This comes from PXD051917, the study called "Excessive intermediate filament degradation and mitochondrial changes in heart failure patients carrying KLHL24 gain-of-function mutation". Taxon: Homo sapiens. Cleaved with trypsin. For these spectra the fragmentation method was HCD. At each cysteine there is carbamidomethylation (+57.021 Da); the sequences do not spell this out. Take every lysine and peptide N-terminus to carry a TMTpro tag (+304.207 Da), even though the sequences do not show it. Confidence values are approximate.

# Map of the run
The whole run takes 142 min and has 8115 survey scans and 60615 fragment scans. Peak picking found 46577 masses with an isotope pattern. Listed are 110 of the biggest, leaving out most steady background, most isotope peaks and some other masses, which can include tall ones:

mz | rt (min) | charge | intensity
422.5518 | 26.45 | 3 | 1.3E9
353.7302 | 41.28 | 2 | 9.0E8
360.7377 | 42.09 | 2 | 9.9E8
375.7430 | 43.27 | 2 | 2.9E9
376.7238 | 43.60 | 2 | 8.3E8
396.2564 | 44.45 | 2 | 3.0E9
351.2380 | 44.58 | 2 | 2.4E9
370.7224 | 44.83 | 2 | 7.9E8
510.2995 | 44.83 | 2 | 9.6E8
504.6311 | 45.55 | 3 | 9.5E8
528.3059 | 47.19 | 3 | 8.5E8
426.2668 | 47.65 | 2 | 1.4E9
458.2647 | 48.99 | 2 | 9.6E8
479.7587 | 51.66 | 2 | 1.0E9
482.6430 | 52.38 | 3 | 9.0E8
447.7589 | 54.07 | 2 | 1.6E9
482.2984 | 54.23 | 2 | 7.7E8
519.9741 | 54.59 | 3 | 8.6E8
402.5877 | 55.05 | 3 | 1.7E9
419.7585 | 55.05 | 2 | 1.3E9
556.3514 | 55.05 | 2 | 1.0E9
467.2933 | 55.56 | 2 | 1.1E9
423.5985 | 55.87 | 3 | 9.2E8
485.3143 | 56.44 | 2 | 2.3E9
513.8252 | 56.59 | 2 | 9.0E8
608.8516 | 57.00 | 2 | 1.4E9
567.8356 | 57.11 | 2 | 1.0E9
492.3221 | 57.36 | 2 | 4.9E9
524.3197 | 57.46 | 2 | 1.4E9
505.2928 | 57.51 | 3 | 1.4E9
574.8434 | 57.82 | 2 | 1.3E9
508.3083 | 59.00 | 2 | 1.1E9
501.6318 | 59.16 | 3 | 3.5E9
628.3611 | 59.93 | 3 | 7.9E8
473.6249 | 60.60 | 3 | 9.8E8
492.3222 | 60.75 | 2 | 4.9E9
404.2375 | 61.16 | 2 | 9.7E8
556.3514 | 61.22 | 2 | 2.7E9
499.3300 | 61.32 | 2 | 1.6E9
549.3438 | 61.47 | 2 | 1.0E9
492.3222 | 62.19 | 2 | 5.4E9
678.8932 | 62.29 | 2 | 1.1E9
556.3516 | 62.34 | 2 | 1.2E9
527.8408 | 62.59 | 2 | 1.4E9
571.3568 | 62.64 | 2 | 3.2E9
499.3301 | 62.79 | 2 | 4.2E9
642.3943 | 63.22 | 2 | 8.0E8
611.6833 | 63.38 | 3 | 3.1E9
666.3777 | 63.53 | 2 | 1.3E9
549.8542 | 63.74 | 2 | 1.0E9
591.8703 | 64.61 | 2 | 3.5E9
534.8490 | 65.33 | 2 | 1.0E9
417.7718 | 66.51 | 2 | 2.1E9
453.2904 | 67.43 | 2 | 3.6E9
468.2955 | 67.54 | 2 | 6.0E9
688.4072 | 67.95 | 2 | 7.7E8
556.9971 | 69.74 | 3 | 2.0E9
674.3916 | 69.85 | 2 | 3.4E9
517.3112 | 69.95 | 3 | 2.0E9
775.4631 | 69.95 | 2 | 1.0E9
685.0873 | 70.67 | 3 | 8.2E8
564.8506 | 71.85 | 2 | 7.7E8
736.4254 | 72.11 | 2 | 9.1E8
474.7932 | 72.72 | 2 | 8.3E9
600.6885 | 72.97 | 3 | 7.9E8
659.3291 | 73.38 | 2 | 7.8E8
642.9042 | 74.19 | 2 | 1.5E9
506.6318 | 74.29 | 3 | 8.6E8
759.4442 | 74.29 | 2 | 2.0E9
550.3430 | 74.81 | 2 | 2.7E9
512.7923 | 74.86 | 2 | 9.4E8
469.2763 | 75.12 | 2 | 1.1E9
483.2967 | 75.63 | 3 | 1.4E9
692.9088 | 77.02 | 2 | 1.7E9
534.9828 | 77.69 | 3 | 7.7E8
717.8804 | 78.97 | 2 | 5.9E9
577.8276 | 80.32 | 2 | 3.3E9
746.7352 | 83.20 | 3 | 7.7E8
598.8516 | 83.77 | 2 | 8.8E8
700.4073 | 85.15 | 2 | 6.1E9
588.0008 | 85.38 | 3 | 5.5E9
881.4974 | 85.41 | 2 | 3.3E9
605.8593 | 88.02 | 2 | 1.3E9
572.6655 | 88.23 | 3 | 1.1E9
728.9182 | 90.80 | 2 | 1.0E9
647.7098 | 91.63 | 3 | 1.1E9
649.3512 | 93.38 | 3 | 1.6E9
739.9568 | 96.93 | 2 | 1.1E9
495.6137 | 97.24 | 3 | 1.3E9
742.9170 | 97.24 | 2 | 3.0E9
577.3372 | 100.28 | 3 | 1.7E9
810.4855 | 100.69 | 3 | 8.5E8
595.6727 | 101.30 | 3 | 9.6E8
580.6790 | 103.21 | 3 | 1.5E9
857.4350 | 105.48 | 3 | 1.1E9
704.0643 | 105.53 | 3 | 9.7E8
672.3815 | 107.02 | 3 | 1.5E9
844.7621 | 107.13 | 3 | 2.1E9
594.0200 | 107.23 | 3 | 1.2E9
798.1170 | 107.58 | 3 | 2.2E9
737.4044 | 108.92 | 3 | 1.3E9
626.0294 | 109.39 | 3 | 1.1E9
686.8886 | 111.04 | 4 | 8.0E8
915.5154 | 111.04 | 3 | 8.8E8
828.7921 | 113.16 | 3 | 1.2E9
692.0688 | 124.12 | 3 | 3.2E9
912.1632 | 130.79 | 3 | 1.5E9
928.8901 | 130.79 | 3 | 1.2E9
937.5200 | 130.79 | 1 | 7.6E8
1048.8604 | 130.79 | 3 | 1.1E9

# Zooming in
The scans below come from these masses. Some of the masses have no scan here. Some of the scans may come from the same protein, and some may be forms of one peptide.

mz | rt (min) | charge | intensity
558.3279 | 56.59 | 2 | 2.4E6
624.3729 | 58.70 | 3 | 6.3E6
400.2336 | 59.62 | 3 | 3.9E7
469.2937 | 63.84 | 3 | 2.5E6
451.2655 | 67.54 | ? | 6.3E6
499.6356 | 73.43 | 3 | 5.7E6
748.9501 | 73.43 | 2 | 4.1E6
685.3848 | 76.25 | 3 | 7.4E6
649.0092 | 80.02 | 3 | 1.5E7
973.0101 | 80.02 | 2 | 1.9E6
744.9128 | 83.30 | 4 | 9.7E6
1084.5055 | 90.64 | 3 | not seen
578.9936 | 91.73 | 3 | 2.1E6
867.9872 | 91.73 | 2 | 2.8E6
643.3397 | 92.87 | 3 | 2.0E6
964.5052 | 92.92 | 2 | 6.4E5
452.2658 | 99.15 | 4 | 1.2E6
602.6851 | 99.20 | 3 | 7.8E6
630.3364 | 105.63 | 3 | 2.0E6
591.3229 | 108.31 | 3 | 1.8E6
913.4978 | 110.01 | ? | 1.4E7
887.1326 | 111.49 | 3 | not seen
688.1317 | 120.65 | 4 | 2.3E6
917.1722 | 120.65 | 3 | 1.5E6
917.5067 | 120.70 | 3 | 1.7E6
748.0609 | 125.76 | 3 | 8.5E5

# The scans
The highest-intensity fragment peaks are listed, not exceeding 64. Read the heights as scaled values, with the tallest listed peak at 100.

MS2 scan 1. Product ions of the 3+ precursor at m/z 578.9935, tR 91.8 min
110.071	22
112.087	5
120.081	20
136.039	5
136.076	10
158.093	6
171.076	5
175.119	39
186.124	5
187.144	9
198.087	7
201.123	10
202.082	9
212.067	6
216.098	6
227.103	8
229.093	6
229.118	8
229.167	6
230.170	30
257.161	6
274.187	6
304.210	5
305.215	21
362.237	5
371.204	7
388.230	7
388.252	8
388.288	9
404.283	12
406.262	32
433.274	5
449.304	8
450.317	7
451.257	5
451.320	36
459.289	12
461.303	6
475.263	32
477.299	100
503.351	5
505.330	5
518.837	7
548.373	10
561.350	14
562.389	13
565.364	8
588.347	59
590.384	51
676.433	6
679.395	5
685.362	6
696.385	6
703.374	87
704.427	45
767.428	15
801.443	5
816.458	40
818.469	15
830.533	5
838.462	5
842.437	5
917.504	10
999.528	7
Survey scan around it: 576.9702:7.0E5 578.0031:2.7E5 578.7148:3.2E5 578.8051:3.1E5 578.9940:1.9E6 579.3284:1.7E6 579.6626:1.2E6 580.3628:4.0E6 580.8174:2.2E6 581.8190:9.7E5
Putative IDs:
* TALNNTLDLSNVR	99%
Fragment matches: 477.299 -> b_2, 703.374 -> y_6, 588.347 -> y_5, 590.384 -> b_3, 704.427 -> b_4, 816.458 -> y_7, 175.119 -> y_1, 475.263 -> y_4, 406.262 -> b_1, 305.215 -> intact tag, 818.469 -> b_5, 562.389 -> a_3, 459.289 -> b_2-H2O, 201.123 -> internal-LS, 917.504 -> y_8, 202.082 -> internal-SN, 449.304 -> a_2, 229.118 -> internal-LD, 371.204 -> y_3-NH3, 388.230 -> y_3, 198.087 -> internal-NT-H2O, 676.433 -> a_4, 158.093 -> y_1-NH3, 229.093 -> internal-NN, 216.098 -> internal-NT, 274.187 -> y_2, 257.161 -> y_2-NH3, 685.362 -> y_6-H2O, 112.087 -> immonium R-NH3, 801.443 -> b_5-NH3

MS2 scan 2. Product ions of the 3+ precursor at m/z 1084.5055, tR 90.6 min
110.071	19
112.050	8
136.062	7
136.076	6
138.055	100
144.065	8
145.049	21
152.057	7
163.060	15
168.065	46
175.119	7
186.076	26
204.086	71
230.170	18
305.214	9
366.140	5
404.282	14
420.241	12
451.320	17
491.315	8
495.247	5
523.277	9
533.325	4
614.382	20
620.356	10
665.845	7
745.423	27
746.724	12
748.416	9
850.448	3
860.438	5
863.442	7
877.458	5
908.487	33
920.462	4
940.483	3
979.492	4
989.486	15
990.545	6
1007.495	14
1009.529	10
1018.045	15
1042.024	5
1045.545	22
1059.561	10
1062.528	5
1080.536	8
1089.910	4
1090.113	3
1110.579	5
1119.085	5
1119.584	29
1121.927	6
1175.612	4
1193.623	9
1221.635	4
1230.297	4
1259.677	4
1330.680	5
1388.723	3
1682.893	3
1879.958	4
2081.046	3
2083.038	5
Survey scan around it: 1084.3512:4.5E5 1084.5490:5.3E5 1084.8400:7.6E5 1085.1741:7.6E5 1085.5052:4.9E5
Putative IDs:
* DLN[Glycan:HexNAc2Hex5]ETIHYMYK	90%
Fragment matches: 138.055 -> HexNAc fragment, 204.086 -> HexNAc, 168.065 -> HexNAc-2H2O, 908.487 -> y_4, 1119.584 -> Y1++, 745.423 -> y_3, 186.076 -> HexNAc-H2O, 1045.545 -> y_5, 614.382 -> y_2, 110.071 -> immonium H, 451.320 -> y_1, 1018.045 -> Y0++, 420.241 -> b_1, 746.724 -> Y1+++, 305.214 -> intact tag, 523.277 -> y_5++, 144.065 -> HexNAc fragment, 990.545 -> b_6, 136.076 -> immonium Y, 1110.579 -> b_7-NH3, 366.140 -> HexHexNAc, 877.458 -> b_5, 860.438 -> b_5-NH3, 1259.677 -> y_7, 533.325 -> b_2, 1388.723 -> y_8

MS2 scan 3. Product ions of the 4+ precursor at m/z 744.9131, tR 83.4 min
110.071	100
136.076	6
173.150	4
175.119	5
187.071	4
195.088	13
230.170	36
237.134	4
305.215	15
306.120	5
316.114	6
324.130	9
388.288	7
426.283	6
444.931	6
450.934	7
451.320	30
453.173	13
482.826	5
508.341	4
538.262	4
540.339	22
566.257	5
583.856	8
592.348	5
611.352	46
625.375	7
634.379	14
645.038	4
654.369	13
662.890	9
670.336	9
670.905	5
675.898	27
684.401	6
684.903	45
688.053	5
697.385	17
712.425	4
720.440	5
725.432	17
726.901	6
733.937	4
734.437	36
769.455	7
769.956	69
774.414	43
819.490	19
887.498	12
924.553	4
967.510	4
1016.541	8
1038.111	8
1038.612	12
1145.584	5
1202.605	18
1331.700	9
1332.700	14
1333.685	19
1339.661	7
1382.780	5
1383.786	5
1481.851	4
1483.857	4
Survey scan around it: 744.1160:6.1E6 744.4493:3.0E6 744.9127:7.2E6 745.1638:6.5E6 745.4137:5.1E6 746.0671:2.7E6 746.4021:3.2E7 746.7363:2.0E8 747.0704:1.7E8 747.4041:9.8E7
Putative IDs:
* KNLDSTTVAVHGEEIYCK	99%
Fragment matches: 110.071 -> immonium H, 769.956 -> b_9++, 611.352 -> y_2, 684.903 -> b_7++, 774.414 -> y_3, 734.437 -> b_8++, 451.320 -> y_1, 675.898 -> b_7-H2O++, 540.339 -> b_4++, 819.490 -> b_10++, 1202.605 -> y_7, 697.385 -> b_14+++, 725.432 -> b_8-H2O++, 305.215 -> intact tag, 634.379 -> b_6++, 453.173 -> internal-HGEE, 195.088 -> internal-HG, 654.369 -> b_13+++, 887.498 -> y_4, 324.130 -> internal-HGE, 670.336 -> y_8++, 1016.541 -> y_5, 583.856 -> b_5++, 1339.661 -> y_8, 625.375 -> b_6-H2O++, 136.076 -> immonium Y, 426.283 -> b_2++, 316.114 -> internal-GEE, 592.348 -> b_11+++, 1145.584 -> y_6, 306.120 -> internal-HGE-H2O, 482.826 -> b_3++, 187.071 -> internal-GE, 237.134 -> internal-VH

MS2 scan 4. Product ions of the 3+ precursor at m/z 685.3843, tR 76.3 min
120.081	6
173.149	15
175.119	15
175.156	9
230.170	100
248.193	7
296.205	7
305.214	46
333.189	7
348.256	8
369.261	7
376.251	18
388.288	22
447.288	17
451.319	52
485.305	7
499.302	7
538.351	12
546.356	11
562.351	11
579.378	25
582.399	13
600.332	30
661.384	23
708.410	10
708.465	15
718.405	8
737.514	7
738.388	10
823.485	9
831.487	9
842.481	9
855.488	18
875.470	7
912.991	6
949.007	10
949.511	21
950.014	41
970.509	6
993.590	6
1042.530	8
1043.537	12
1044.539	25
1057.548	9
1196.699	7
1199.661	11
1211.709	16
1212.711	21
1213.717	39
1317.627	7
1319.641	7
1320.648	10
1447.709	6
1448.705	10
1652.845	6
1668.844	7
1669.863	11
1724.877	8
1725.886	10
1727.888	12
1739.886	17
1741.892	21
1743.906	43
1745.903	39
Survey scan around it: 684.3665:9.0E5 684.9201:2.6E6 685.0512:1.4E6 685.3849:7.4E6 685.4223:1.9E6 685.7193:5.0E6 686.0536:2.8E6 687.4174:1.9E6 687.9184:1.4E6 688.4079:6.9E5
Putative IDs:
* KMESDFEQK	99%
Fragment matches: 451.319 -> y_1, 305.214 -> intact tag, 600.332 -> b_5++, 579.378 -> y_2, 855.488 -> y_4, 562.351 -> y_2-NH3, 1199.661 -> b_5, 738.388 -> b_7++, 1057.548 -> y_6, 369.261 -> b_1++, 499.302 -> b_3++, 1317.627 -> y_8, 737.514 -> b_1, 970.509 -> y_5, 120.081 -> immonium F

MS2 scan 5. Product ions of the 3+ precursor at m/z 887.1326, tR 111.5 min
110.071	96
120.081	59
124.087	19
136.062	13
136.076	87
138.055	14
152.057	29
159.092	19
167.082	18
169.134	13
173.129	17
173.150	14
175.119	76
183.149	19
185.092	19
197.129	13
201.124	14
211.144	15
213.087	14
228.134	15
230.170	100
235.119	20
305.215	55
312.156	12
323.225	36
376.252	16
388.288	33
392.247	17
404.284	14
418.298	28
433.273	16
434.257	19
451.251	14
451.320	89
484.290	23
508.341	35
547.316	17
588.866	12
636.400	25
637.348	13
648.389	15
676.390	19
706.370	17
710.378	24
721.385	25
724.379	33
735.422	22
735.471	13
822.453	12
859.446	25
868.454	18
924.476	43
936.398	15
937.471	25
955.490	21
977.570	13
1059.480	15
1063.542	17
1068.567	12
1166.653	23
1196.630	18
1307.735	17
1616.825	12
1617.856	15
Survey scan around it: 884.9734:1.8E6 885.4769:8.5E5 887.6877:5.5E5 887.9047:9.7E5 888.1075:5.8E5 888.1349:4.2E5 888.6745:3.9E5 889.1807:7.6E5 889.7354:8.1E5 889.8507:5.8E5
Putative IDs:
* ETWFSLQPVDSNSEVQGK	99%
Fragment matches: 451.320 -> y_1, 120.081 -> immonium F, 305.215 -> intact tag, 508.341 -> y_2, 721.385 -> b_3, 937.471 -> b_5-H2O, 636.400 -> y_3, 955.490 -> b_5, 159.092 -> immonium W, 434.257 -> b_1, 1196.630 -> b_7, 868.454 -> b_4, 735.471 -> y_4, 1068.567 -> b_6, 312.156 -> internal-PVD

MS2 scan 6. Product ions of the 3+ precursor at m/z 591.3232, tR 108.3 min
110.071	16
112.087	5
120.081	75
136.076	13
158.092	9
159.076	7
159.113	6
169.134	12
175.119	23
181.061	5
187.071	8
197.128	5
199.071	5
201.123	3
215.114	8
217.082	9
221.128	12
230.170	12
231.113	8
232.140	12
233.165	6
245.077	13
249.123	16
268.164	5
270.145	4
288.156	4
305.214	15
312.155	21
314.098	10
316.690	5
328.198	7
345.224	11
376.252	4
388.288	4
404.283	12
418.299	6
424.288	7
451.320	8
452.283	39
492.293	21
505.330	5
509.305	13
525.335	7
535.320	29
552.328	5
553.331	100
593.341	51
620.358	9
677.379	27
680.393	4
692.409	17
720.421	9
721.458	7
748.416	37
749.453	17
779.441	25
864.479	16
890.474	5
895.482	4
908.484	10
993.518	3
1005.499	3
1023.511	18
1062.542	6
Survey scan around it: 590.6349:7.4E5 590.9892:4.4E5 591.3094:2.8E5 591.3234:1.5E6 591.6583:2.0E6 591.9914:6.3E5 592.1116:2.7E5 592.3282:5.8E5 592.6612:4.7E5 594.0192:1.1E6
Putative IDs:
* FTPVDESVTFIGR	99%
Fragment matches: 553.331 -> b_2, 120.081 -> immonium F, 593.341 -> y_5, 452.283 -> b_1, 535.320 -> b_2-H2O, 779.441 -> y_7, 175.119 -> y_1, 492.293 -> y_4, 312.155 -> internal-PVD, 1023.511 -> y_9, 692.409 -> y_6, 749.453 -> b_4, 249.123 -> internal-TF, 864.479 -> b_5, 305.214 -> intact tag, 245.077 -> internal-DE, 221.128 -> internal-TF-CO, 169.134 -> internal-PV-CO, 232.140 -> y_2, 345.224 -> y_3, 908.484 -> y_8, 217.082 -> internal-ES, 158.092 -> y_1-NH3, 215.114 -> y_2-NH3, 231.113 -> internal-TF-H2O, 525.335 -> a_2, 721.458 -> a_4, 424.288 -> a_1, 328.198 -> y_3-NH3, 1062.542 -> b_7-H2O, 199.071 -> internal-ES-H2O, 890.474 -> y_8-H2O, 197.128 -> internal-PV, 112.087 -> immonium R-NH3, 288.156 -> internal-SVT, 270.145 -> internal-SVT-H2O, 201.123 -> internal-VT, 993.518 -> b_6, 1005.499 -> y_9-H2O

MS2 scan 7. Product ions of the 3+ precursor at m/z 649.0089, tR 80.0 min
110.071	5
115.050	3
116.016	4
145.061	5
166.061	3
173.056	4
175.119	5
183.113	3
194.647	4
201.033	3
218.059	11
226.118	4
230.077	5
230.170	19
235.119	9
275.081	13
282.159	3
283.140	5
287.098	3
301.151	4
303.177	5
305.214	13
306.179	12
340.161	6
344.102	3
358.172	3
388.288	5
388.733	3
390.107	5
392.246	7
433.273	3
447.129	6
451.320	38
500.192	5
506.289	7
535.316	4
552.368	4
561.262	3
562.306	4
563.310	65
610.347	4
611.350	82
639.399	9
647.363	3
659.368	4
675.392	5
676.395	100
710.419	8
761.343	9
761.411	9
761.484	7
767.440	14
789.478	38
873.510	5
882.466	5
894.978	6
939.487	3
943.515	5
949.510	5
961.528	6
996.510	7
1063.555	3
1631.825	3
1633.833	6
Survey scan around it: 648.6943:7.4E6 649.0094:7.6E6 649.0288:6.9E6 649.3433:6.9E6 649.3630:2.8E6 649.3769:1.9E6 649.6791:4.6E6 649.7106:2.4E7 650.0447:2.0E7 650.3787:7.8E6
Putative IDs:
* SNGLICGGN[Deamidated]GVCK	99%
Fragment matches: 676.395 -> b_4, 611.350 -> y_2, 563.310 -> b_3, 451.320 -> y_1, 789.478 -> b_5, 767.440 -> y_4, 275.081 -> internal-CGG, 305.214 -> intact tag, 306.179 -> y_2++, 218.059 -> internal-CG, 710.419 -> y_3, 761.484 -> a_5, 392.246 -> b_1, 996.510 -> y_7, 506.289 -> b_2, 949.510 -> b_6, 145.061 -> internal-GN[Deamidated]-CO, 230.077 -> internal-GGN[Deamidated], 882.466 -> y_5, 390.107 -> internal-CGGN[Deamidated], 173.056 -> internal-GN[Deamidated], 659.368 -> b_4-NH3, 535.316 -> a_3, 939.487 -> y_6, 287.098 -> internal-GGN[Deamidated]G, 1063.555 -> b_8, 115.050 -> internal-GG

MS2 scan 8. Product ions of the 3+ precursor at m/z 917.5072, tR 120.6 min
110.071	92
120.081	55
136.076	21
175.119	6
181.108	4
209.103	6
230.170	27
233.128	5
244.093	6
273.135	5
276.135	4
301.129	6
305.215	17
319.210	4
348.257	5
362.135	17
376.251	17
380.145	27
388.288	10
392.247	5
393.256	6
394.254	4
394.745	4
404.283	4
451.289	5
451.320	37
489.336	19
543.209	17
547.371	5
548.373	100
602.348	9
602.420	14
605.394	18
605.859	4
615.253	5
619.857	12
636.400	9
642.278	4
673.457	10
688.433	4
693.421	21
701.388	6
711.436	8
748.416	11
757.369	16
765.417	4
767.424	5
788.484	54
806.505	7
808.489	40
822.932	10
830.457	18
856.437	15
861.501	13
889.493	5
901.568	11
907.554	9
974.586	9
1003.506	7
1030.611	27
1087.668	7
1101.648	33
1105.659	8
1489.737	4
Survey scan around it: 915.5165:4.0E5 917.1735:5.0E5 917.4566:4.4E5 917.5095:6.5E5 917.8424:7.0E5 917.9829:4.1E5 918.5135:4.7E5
Putative IDs:
* ALLADIEAHYQDPSLPYPK as its M+1 isotope	99%
Fragment matches: 548.373 -> y_2, 110.071 -> immonium H, 788.484 -> b_5, 808.489 -> y_4, 451.320 -> y_1, 1101.648 -> b_8, 1030.611 -> b_7, 693.421 -> y_3-H2O, 136.076 -> immonium Y, 489.336 -> b_2, 305.215 -> intact tag, 376.251 -> b_1, 602.420 -> b_3, 619.857 -> b_9++, 901.568 -> b_6, 673.457 -> b_4, 822.932 -> b_12++, 1105.659 -> y_7, 711.436 -> y_3, 701.388 -> b_10++, 301.129 -> internal-HY, 244.093 -> internal-QD, 209.103 -> internal-AH, 348.257 -> a_1, 273.135 -> internal-HY-CO, 765.417 -> b_11++, 181.108 -> internal-AH-CO

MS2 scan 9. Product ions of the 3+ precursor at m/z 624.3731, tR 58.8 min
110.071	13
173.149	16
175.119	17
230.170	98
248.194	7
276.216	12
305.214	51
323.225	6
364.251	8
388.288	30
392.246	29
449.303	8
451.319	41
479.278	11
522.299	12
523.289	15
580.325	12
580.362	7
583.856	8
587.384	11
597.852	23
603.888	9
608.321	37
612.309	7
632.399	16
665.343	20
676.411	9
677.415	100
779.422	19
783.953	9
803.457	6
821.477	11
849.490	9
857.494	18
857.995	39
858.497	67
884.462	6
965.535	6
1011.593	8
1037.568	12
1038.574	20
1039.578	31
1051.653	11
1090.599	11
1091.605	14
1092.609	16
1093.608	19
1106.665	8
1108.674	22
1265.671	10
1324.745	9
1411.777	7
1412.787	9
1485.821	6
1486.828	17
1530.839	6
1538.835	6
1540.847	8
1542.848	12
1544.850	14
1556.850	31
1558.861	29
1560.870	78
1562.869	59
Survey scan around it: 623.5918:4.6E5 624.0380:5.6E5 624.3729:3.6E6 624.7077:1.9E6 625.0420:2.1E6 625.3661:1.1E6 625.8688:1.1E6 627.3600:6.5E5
Putative IDs:
* SSEGPKPEK	99%
Fragment matches: 677.415 -> y_3, 305.214 -> intact tag, 451.319 -> y_1, 608.321 -> b_3, 392.246 -> b_1, 597.852 -> b_6++, 665.343 -> b_4, 632.399 -> y_6++, 580.325 -> a_3, 587.384 -> internal-GPK, 479.278 -> b_2, 603.888 -> y_5++, 364.251 -> a_1, 580.362 -> y_2

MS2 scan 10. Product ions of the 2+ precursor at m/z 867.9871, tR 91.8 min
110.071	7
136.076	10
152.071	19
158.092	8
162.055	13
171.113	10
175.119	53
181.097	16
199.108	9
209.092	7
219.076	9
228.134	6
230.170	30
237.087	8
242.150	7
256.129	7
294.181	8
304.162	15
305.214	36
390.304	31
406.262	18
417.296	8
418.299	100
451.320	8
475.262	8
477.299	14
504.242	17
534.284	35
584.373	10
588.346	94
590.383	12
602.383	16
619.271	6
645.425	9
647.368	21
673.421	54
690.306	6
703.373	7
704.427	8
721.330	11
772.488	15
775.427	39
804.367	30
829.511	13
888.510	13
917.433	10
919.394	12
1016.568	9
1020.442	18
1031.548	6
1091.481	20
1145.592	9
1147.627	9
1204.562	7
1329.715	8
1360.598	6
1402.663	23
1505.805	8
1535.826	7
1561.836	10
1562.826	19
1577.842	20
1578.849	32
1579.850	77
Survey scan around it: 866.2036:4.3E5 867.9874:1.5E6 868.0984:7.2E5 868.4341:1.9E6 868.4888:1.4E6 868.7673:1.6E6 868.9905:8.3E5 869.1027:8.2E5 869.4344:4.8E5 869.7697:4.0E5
The same neutral mass as scan 1, at another charge and at about the same time. Shared peaks include that scan's b_1, b_2, b_3, b_4, y_1, y_4, y_5 and y_6.
Putative IDs:
* TALNNTLDLSNVR	99%
Fragment matches: 588.346 -> y_5, 175.119 -> y_1, 305.214 -> intact tag, 406.262 -> b_1, 477.299 -> b_2, 590.383 -> b_3, 1147.627 -> b_8, 1145.592 -> y_10, 158.092 -> y_1-NH3, 704.427 -> b_4, 475.262 -> y_4, 1329.715 -> y_12, 703.373 -> y_6, 1031.548 -> y_9
Probably co-isolated: IPSAVGYQPTLATDM[Oxidation]GTM[Oxidation]QER, 3+, precursor 868.10. Ions: 304.162 -> y_2, 602.383 -> b_3, 673.421 -> b_4, 772.488 -> b_5, 829.511 -> b_6

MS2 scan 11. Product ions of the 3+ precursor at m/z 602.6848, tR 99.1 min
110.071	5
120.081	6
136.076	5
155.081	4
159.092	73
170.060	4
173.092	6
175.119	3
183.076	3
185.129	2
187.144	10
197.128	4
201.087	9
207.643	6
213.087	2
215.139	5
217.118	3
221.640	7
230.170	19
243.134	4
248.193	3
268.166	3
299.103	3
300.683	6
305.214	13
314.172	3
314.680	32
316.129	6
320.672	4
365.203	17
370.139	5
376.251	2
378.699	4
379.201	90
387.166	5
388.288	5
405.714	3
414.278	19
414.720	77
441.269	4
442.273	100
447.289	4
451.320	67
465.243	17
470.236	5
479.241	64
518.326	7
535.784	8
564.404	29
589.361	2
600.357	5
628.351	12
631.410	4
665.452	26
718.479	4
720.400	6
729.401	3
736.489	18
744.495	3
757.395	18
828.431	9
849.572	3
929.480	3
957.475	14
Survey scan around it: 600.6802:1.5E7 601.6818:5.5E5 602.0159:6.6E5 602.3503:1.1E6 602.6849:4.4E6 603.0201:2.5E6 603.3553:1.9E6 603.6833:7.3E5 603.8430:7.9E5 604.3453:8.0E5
Putative IDs:
* HWEAELATLK	99%
Fragment matches: 442.273 -> b_1, 379.201 -> b_3++, 414.720 -> b_4++, 159.092 -> immonium W, 451.320 -> y_1, 479.241 -> b_5++, 314.680 -> b_2++, 564.404 -> y_2, 665.452 -> y_3, 414.278 -> a_1, 736.489 -> y_4, 757.395 -> b_3, 957.475 -> b_5, 305.214 -> intact tag, 628.351 -> b_2, 187.144 -> internal-TL-CO, 828.431 -> b_4, 201.087 -> internal-EA, 535.784 -> b_6++, 221.640 -> b_1++, 316.129 -> internal-WE, 173.092 -> internal-AT, 470.236 -> b_5-H2O++, 387.166 -> internal-WEA, 110.071 -> immonium H, 215.139 -> internal-TL, 600.357 -> a_2, 718.479 -> y_4-H2O, 155.081 -> internal-AT-H2O, 197.128 -> internal-TL-H2O, 243.134 -> internal-EL, 849.572 -> y_5, 183.076 -> internal-EA-H2O, 729.401 -> a_3, 929.480 -> a_5, 405.714 -> b_4-H2O++, 314.172 -> internal-AEL, 185.129 -> internal-LA

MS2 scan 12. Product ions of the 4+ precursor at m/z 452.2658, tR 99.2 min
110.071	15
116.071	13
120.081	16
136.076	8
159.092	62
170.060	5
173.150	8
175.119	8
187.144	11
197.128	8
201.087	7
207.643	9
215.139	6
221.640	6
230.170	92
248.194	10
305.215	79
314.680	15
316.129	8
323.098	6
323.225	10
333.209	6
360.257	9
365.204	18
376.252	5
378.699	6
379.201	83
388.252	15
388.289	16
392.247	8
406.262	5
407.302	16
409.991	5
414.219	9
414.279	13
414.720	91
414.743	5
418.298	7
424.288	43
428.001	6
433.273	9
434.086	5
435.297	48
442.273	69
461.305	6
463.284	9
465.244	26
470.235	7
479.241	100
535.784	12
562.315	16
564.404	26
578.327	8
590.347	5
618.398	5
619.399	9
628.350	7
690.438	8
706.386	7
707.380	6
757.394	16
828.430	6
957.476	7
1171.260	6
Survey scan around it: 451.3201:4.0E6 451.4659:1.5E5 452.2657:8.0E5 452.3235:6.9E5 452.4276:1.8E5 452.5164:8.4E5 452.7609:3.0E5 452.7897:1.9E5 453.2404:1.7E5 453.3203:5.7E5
The same neutral mass as scan 11, at another charge and at about the same time. The peaks in common include scan 11's b_3, b_3++, b_4, b_4++, b_5, b_5++, b_6++ and y_2.
Putative IDs:
* HWEAELATLK	99%
Fragment matches: 479.241 -> b_5++, 414.720 -> b_4++, 379.201 -> b_3++, 305.215 -> intact tag, 442.273 -> b_1, 159.092 -> immonium W, 564.404 -> y_2, 757.394 -> b_3, 110.071 -> immonium H, 314.680 -> b_2++, 414.279 -> a_1, 535.784 -> b_6++, 187.144 -> internal-TL-CO, 197.128 -> internal-TL-H2O, 316.129 -> internal-WE, 957.476 -> b_5, 201.087 -> internal-EA, 628.350 -> b_2, 470.235 -> b_5-H2O++, 221.640 -> b_1++, 828.430 -> b_4, 215.139 -> internal-TL

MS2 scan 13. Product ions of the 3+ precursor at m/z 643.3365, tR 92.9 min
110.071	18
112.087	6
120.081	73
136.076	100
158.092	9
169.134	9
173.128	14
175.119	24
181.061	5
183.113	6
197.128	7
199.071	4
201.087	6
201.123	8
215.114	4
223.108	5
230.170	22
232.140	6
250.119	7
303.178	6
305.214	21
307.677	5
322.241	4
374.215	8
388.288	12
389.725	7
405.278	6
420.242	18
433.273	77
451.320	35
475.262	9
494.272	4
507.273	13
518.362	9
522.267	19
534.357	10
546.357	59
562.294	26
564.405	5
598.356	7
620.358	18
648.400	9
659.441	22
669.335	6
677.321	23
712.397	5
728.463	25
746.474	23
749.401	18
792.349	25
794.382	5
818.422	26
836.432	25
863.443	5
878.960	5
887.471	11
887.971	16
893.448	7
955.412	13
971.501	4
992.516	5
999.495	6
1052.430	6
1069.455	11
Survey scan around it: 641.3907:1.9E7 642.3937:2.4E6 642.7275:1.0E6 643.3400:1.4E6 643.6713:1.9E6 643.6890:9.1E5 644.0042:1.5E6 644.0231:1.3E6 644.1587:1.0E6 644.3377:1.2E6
Putative IDs:
* QILSLNYDDSTAAGR	90%
Fragment matches: 136.076 -> immonium Y, 433.273 -> b_1, 546.357 -> b_2, 562.294 -> y_6, 728.463 -> b_4-H2O, 792.349 -> y_8, 175.119 -> y_1, 677.321 -> y_7, 746.474 -> b_4, 659.441 -> b_3, 305.214 -> intact tag, 173.128 -> internal-LS-CO, 955.412 -> y_9, 1069.455 -> y_10, 158.092 -> y_1-NH3, 475.262 -> y_5, 518.362 -> a_2, 201.123 -> internal-LS, 374.215 -> y_4, 303.178 -> y_3, 232.140 -> y_2, 405.278 -> a_1, 183.113 -> internal-LS-H2O, 112.087 -> immonium R-NH3, 1052.430 -> y_10-NH3, 215.114 -> y_2-NH3

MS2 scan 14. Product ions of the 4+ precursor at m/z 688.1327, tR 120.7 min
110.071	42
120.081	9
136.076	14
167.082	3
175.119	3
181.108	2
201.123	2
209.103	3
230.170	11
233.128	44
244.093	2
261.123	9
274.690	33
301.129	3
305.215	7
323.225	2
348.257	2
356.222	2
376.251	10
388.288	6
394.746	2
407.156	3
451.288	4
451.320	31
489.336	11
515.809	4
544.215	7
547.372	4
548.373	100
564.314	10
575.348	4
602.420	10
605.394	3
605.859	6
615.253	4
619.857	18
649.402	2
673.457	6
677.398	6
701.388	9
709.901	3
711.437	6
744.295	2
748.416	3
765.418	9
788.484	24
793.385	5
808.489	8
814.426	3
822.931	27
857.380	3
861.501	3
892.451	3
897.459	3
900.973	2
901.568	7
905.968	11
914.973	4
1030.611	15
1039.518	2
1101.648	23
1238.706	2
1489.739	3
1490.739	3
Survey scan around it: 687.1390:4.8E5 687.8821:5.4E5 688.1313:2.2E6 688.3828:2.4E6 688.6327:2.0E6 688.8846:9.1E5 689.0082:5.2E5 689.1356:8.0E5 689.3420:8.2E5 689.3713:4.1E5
Putative IDs:
* ALLADIEAHYQDPSLPYPK	99%
Fragment matches: 548.373 -> y_2, 233.128 -> internal-PY-CO, 110.071 -> immonium H, 274.690 -> y_2++, 451.320 -> y_1, 822.931 -> b_12++, 788.484 -> b_5, 1101.648 -> b_8, 619.857 -> b_9++, 1030.611 -> b_7, 136.076 -> immonium Y, 489.336 -> b_2, 905.968 -> b_14-H2O++, 602.420 -> b_3, 376.251 -> b_1, 261.123 -> internal-PY, 701.388 -> b_10++, 765.418 -> b_11++, 808.489 -> y_4, 305.215 -> intact tag, 901.568 -> b_6, 544.215 -> internal-HYQD, 711.437 -> y_3, 673.457 -> b_4, 914.973 -> b_14++, 209.103 -> internal-AH, 814.426 -> b_12-NH3++, 301.129 -> internal-HY, 407.156 -> internal-YQD, 1238.706 -> b_9, 181.108 -> internal-AH-CO, 348.257 -> a_1, 244.093 -> internal-QD, 201.123 -> internal-SL, 356.222 -> y_3++

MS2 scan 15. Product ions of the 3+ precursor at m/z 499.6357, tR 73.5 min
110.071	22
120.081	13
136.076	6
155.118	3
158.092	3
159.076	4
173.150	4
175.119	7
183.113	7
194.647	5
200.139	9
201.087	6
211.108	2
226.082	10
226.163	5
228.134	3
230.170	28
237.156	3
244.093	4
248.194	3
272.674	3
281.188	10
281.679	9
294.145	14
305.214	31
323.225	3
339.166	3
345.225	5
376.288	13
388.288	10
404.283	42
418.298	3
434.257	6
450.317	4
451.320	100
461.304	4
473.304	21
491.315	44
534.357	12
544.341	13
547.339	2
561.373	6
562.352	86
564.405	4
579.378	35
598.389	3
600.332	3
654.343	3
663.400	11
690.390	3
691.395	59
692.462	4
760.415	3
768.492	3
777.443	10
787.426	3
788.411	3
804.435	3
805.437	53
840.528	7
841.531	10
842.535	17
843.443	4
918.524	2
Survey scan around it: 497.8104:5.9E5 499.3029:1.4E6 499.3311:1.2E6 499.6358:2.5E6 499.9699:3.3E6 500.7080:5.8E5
Putative IDs:
* VSAENLQK	99%
Fragment matches: 451.320 -> y_1, 562.352 -> b_3, 691.395 -> b_4, 805.437 -> b_5, 491.315 -> b_2, 404.283 -> b_1, 579.378 -> y_2, 305.214 -> intact tag, 473.304 -> b_2-H2O, 544.341 -> b_3-H2O, 376.288 -> a_1, 534.357 -> a_3, 663.400 -> a_4, 226.082 -> internal-EN-H2O, 777.443 -> a_5, 281.679 -> y_2-NH3++, 200.139 -> internal-NL-CO, 201.087 -> internal-AE, 226.163 -> y_1++, 692.462 -> y_3, 244.093 -> internal-EN, 159.076 -> internal-SA, 228.134 -> internal-NL, 788.411 -> b_5-NH3, 787.426 -> b_5-H2O, 918.524 -> b_6

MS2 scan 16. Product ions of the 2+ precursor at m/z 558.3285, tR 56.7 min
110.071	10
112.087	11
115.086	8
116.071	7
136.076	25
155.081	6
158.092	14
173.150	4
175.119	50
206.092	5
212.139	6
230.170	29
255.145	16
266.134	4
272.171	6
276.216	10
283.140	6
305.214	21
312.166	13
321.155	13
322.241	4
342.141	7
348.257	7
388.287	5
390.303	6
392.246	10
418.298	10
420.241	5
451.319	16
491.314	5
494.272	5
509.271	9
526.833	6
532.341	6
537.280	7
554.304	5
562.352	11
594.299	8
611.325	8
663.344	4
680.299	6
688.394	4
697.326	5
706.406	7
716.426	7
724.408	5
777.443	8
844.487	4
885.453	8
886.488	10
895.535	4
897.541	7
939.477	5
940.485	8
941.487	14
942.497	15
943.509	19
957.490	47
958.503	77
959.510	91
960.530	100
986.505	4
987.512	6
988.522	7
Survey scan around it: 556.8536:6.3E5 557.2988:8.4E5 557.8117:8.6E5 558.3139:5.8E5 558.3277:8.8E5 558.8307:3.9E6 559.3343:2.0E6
Putative IDs:
* SLGPGAGPR	99%
Fragment matches: 175.119 -> y_1, 305.214 -> intact tag, 255.145 -> y_2-NH3, 158.092 -> y_1-NH3, 312.166 -> y_3-NH3, 562.352 -> b_3, 112.087 -> immonium R-NH3, 392.246 -> b_1, 611.325 -> y_7, 594.299 -> y_7-NH3, 716.426 -> b_5, 537.280 -> y_6-NH3, 272.171 -> y_2, 554.304 -> y_6, 724.408 -> y_8, 844.487 -> b_7

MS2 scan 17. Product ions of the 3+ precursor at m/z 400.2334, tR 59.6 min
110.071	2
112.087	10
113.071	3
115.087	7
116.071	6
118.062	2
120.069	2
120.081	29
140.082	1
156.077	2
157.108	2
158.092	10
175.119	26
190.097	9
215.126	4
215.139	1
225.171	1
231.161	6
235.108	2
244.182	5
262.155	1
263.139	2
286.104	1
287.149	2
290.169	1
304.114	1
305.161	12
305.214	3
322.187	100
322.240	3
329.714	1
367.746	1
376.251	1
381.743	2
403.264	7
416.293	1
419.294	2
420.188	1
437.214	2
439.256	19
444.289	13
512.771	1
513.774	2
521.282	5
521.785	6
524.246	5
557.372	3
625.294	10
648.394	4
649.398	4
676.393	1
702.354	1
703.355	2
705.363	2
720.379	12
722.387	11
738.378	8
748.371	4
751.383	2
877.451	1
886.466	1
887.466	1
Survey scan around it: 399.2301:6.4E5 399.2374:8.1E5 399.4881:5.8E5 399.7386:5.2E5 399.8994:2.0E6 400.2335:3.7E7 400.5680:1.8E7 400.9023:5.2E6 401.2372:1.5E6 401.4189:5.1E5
Putative IDs:
* RITSDFR	99%
Fragment matches: 322.187 -> y_2, 120.081 -> immonium F, 175.119 -> y_1, 439.256 -> b_5++, 305.161 -> y_2-NH3, 625.294 -> y_5, 112.087 -> immonium R-NH3, 158.092 -> y_1-NH3, 738.378 -> y_6, 231.161 -> b_1++, 524.246 -> y_4, 557.372 -> b_2-NH3, 305.214 -> intact tag, 381.743 -> b_4++, 437.214 -> y_3, 157.108 -> y_1-H2O, 286.104 -> internal-TSD-H2O, 215.139 -> internal-IT, 420.188 -> y_3-NH3, 304.114 -> internal-TSD, 329.714 -> b_3-NH3++

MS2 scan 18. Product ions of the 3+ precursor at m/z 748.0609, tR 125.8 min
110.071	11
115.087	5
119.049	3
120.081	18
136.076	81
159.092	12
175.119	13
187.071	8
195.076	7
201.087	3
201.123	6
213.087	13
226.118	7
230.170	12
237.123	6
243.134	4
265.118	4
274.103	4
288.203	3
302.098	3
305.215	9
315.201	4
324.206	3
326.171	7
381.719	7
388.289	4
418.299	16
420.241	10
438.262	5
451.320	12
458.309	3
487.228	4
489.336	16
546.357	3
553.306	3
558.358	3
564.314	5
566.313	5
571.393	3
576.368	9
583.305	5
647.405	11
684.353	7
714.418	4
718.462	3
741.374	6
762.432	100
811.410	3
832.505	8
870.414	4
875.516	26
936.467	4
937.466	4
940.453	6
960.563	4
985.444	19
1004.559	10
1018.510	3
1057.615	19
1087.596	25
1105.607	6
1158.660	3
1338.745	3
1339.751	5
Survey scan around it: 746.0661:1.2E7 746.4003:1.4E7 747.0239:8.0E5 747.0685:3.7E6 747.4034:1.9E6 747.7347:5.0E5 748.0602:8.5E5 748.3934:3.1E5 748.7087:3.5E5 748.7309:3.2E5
Putative IDs:
* DYTGEDVTPQNFLAVLR	99%
Fragment matches: 136.076 -> immonium Y, 1057.615 -> y_9, 985.444 -> b_6, 120.081 -> immonium F, 175.119 -> y_1, 420.241 -> b_1, 305.215 -> intact tag, 832.505 -> y_7, 684.353 -> b_3, 741.374 -> b_4, 583.305 -> b_2, 870.414 -> b_5, 960.563 -> y_8, 487.228 -> internal-PQNF, 302.098 -> internal-GED, 718.462 -> y_6, 571.393 -> y_5, 288.203 -> y_2, 458.309 -> y_4, 1158.660 -> y_10

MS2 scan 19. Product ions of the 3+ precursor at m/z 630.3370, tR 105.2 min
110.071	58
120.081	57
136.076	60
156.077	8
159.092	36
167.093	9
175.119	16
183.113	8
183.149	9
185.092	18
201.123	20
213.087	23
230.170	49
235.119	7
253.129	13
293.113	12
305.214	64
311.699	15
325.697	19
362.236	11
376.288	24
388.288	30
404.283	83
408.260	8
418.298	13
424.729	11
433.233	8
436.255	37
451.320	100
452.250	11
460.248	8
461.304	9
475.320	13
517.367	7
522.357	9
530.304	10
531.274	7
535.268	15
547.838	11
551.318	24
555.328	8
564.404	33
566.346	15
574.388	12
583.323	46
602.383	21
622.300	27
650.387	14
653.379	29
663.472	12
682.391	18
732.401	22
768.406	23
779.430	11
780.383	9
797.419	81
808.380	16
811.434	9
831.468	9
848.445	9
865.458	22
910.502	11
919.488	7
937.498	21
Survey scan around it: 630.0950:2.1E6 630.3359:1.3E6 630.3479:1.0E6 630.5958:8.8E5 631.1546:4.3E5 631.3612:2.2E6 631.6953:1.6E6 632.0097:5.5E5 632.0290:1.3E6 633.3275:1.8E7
Putative IDs:
* MFVDLNPDSDK	99%
Fragment matches: 451.320 -> y_1, 797.419 -> b_4, 305.214 -> intact tag, 120.081 -> immonium F, 583.323 -> b_2, 436.255 -> b_1, 653.379 -> y_3, 768.406 -> y_4, 865.458 -> y_5, 682.391 -> b_3, 566.346 -> y_2, 910.502 -> b_5, 433.233 -> y_5++, 408.260 -> a_1, 555.328 -> a_2
Probably co-isolated: DDSWLKGEFVTTVQQR, 4+, precursor 630.10. Ions: 175.119 -> y_1, 530.304 -> y_4, 535.268 -> b_2, 622.300 -> b_3, 732.401 -> y_6, 808.380 -> b_4, 831.468 -> y_7

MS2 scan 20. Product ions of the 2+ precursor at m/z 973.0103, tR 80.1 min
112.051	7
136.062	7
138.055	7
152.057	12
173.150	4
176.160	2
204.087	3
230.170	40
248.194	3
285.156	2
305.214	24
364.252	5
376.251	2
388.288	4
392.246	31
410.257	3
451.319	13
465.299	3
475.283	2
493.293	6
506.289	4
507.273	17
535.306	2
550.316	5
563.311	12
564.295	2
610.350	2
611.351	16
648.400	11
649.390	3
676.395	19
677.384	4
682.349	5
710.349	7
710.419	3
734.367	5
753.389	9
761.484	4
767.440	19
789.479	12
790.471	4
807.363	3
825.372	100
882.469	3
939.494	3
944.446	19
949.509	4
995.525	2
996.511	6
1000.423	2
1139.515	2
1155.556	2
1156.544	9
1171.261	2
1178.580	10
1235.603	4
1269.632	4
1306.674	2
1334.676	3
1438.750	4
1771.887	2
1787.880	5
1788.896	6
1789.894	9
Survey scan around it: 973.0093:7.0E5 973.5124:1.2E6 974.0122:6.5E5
The same neutral mass as scan 7, at another charge and at about the same time. Shared peaks include scan 7's b_6, y_1, y_2, y_3, y_4, y_5, y_6 and y_7.
Putative IDs:
* SNGLICGGN[Deamidated]GVCK	99%
Fragment matches: 392.246 -> b_1, 305.214 -> intact tag, 767.440 -> y_4, 676.395 -> b_4, 611.351 -> y_2, 451.319 -> y_1, 563.311 -> b_3, 789.479 -> b_5, 648.400 -> a_4, 1178.580 -> b_9, 1156.544 -> y_8, 996.511 -> y_7, 364.252 -> a_1, 949.509 -> b_6, 1235.603 -> b_10, 506.289 -> b_2, 761.484 -> a_5, 1269.632 -> y_9, 939.494 -> y_6, 1334.676 -> b_11, 710.419 -> y_3, 882.469 -> y_5, 1139.515 -> y_8-NH3, 285.156 -> internal-NGL, 1306.674 -> a_11

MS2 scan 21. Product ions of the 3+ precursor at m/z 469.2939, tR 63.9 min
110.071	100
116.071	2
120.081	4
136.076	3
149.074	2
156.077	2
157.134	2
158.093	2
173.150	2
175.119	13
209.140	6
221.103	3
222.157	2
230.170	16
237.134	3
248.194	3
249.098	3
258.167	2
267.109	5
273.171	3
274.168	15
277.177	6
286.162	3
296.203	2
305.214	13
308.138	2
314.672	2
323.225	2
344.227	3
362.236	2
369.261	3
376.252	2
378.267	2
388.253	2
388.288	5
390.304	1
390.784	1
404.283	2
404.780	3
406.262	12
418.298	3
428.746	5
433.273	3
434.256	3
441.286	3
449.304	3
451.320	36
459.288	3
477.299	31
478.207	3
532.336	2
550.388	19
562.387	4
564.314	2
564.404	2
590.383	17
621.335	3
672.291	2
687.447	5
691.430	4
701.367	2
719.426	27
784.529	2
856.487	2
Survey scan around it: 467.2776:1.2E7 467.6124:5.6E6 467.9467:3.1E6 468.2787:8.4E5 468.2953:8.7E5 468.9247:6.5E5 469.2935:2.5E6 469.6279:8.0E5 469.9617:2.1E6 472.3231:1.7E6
Putative IDs:
* TAIEHVK	99%
Fragment matches: 110.071 -> immonium H, 451.320 -> y_1, 477.299 -> b_2, 719.426 -> b_4, 550.388 -> y_2, 590.383 -> b_3, 305.214 -> intact tag, 406.262 -> b_1, 209.140 -> internal-HV-CO, 428.746 -> b_5++, 267.109 -> internal-EH, 687.447 -> y_3, 562.387 -> a_3, 691.430 -> a_4, 344.227 -> y_3++, 249.098 -> internal-EH-H2O, 449.304 -> a_2, 237.134 -> internal-HV, 459.288 -> b_2-H2O, 378.267 -> a_1, 856.487 -> b_5

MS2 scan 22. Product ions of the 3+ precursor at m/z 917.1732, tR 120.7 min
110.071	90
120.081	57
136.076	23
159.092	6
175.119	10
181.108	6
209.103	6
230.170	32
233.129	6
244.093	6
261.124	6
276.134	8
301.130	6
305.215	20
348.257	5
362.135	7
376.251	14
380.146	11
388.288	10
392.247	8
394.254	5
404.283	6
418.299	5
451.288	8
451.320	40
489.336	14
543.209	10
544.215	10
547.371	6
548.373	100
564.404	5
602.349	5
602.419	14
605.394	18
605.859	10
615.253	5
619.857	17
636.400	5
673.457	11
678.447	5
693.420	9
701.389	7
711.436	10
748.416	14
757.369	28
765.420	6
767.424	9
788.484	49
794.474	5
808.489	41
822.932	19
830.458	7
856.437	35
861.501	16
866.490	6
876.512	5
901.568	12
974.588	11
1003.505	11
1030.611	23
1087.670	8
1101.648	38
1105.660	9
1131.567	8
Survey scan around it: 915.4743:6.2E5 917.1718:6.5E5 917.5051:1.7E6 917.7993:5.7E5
Same neutral mass as scan 14, in a different charge state and at about the same time. The peaks in common include that scan's b_9++, b_10++, b_11++, b_12++, y_1, y_2, y_3 and y_4.
Putative IDs:
* ALLADIEAHYQDPSLPYPK	99%
Fragment matches: 548.373 -> y_2, 110.071 -> immonium H, 788.484 -> b_5, 808.489 -> y_4, 451.320 -> y_1, 1101.648 -> b_8, 136.076 -> immonium Y, 1030.611 -> b_7, 305.215 -> intact tag, 822.932 -> b_12++, 619.857 -> b_9++, 376.251 -> b_1, 602.419 -> b_3, 489.336 -> b_2, 901.568 -> b_6, 673.457 -> b_4, 544.215 -> internal-HYQD, 711.436 -> y_3, 1105.660 -> y_7, 701.389 -> b_10++, 209.103 -> internal-AH, 233.129 -> internal-PY-CO, 261.124 -> internal-PY, 244.093 -> internal-QD, 301.130 -> internal-HY, 181.108 -> internal-AH-CO, 765.420 -> b_11++, 348.257 -> a_1

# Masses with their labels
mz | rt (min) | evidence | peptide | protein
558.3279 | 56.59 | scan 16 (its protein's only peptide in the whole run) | SLGPGAGPR | NTHL1 (rests on one peptide)
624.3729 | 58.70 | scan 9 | SSEGPKPEK | PRRC2C
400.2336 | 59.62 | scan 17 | RITSDFR | ITGB1
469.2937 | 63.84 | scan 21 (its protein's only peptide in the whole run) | TAIEHVK | MB21D2 (rests on one peptide)
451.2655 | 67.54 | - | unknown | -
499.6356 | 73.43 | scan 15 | VSAENLQK | DIAPH1
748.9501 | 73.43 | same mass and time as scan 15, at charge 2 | VSAENLQK | DIAPH1
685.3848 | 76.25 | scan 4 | KMESDFEQK | DIAPH1
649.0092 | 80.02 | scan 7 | SNGLICGGN[Deamidated]GVCK | ITGB1
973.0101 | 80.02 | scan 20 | SNGLICGGN[Deamidated]GVCK | ITGB1
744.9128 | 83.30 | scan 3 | KNLDSTTVAVHGEEIYCK | CSRP1
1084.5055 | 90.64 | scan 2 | DLN[Glycan:HexNAc2Hex5]ETIHYMYK | LGMN
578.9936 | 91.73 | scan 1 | TALNNTLDLSNVR | WASHC5
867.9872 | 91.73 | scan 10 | TALNNTLDLSNVR | WASHC5
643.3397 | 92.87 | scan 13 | QILSLNYDDSTAAGR | WASHC5
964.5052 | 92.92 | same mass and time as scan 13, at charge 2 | QILSLNYDDSTAAGR | WASHC5
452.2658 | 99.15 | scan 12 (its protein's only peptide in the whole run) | HWEAELATLK | HOMER1 (rests on one peptide)
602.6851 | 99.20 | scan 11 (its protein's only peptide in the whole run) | HWEAELATLK | HOMER1 (rests on one peptide)
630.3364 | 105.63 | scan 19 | MFVDLNPDSDK | GNA11 (or a close relative)
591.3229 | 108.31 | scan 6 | FTPVDESVTFIGR | WASHC5
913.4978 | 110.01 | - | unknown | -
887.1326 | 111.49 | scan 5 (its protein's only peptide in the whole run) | ETWFSLQPVDSNSEVQGK | RASA2 (rests on one peptide)
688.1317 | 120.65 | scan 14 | ALLADIEAHYQDPSLPYPK | WASHC5
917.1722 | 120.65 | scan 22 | ALLADIEAHYQDPSLPYPK | WASHC5
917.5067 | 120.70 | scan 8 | ALLADIEAHYQDPSLPYPK as its M+1 isotope | WASHC5
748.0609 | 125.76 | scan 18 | DYTGEDVTPQNFLAVLR | LGMN

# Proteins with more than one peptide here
- Scans 1, 6, 8, 10, 13, 14 and 22: 4 peptides of WASH complex subunit 5 (WASHC5, Q12768). These scans cover residues 312-324, 482-496, 811-823 and 986-1004 of its 1159 residues.
- Scans 2 and 18: 2 peptides of Legumain (LGMN, Q99538). These scans cover residues 102-118 and 165-175 of its 433 residues.
- Scans 4 and 15: 2 peptides of Protein diaphanous homolog 1 (DIAPH1, O60610). These scans cover residues 504-512 and 1050-1057 of its 1272 residues.
- Scans 7, 17 and 20: 2 peptides of Integrin beta-1 (ITGB1, P05556). These scans cover residues 175-181 and 563-575 of its 798 residues.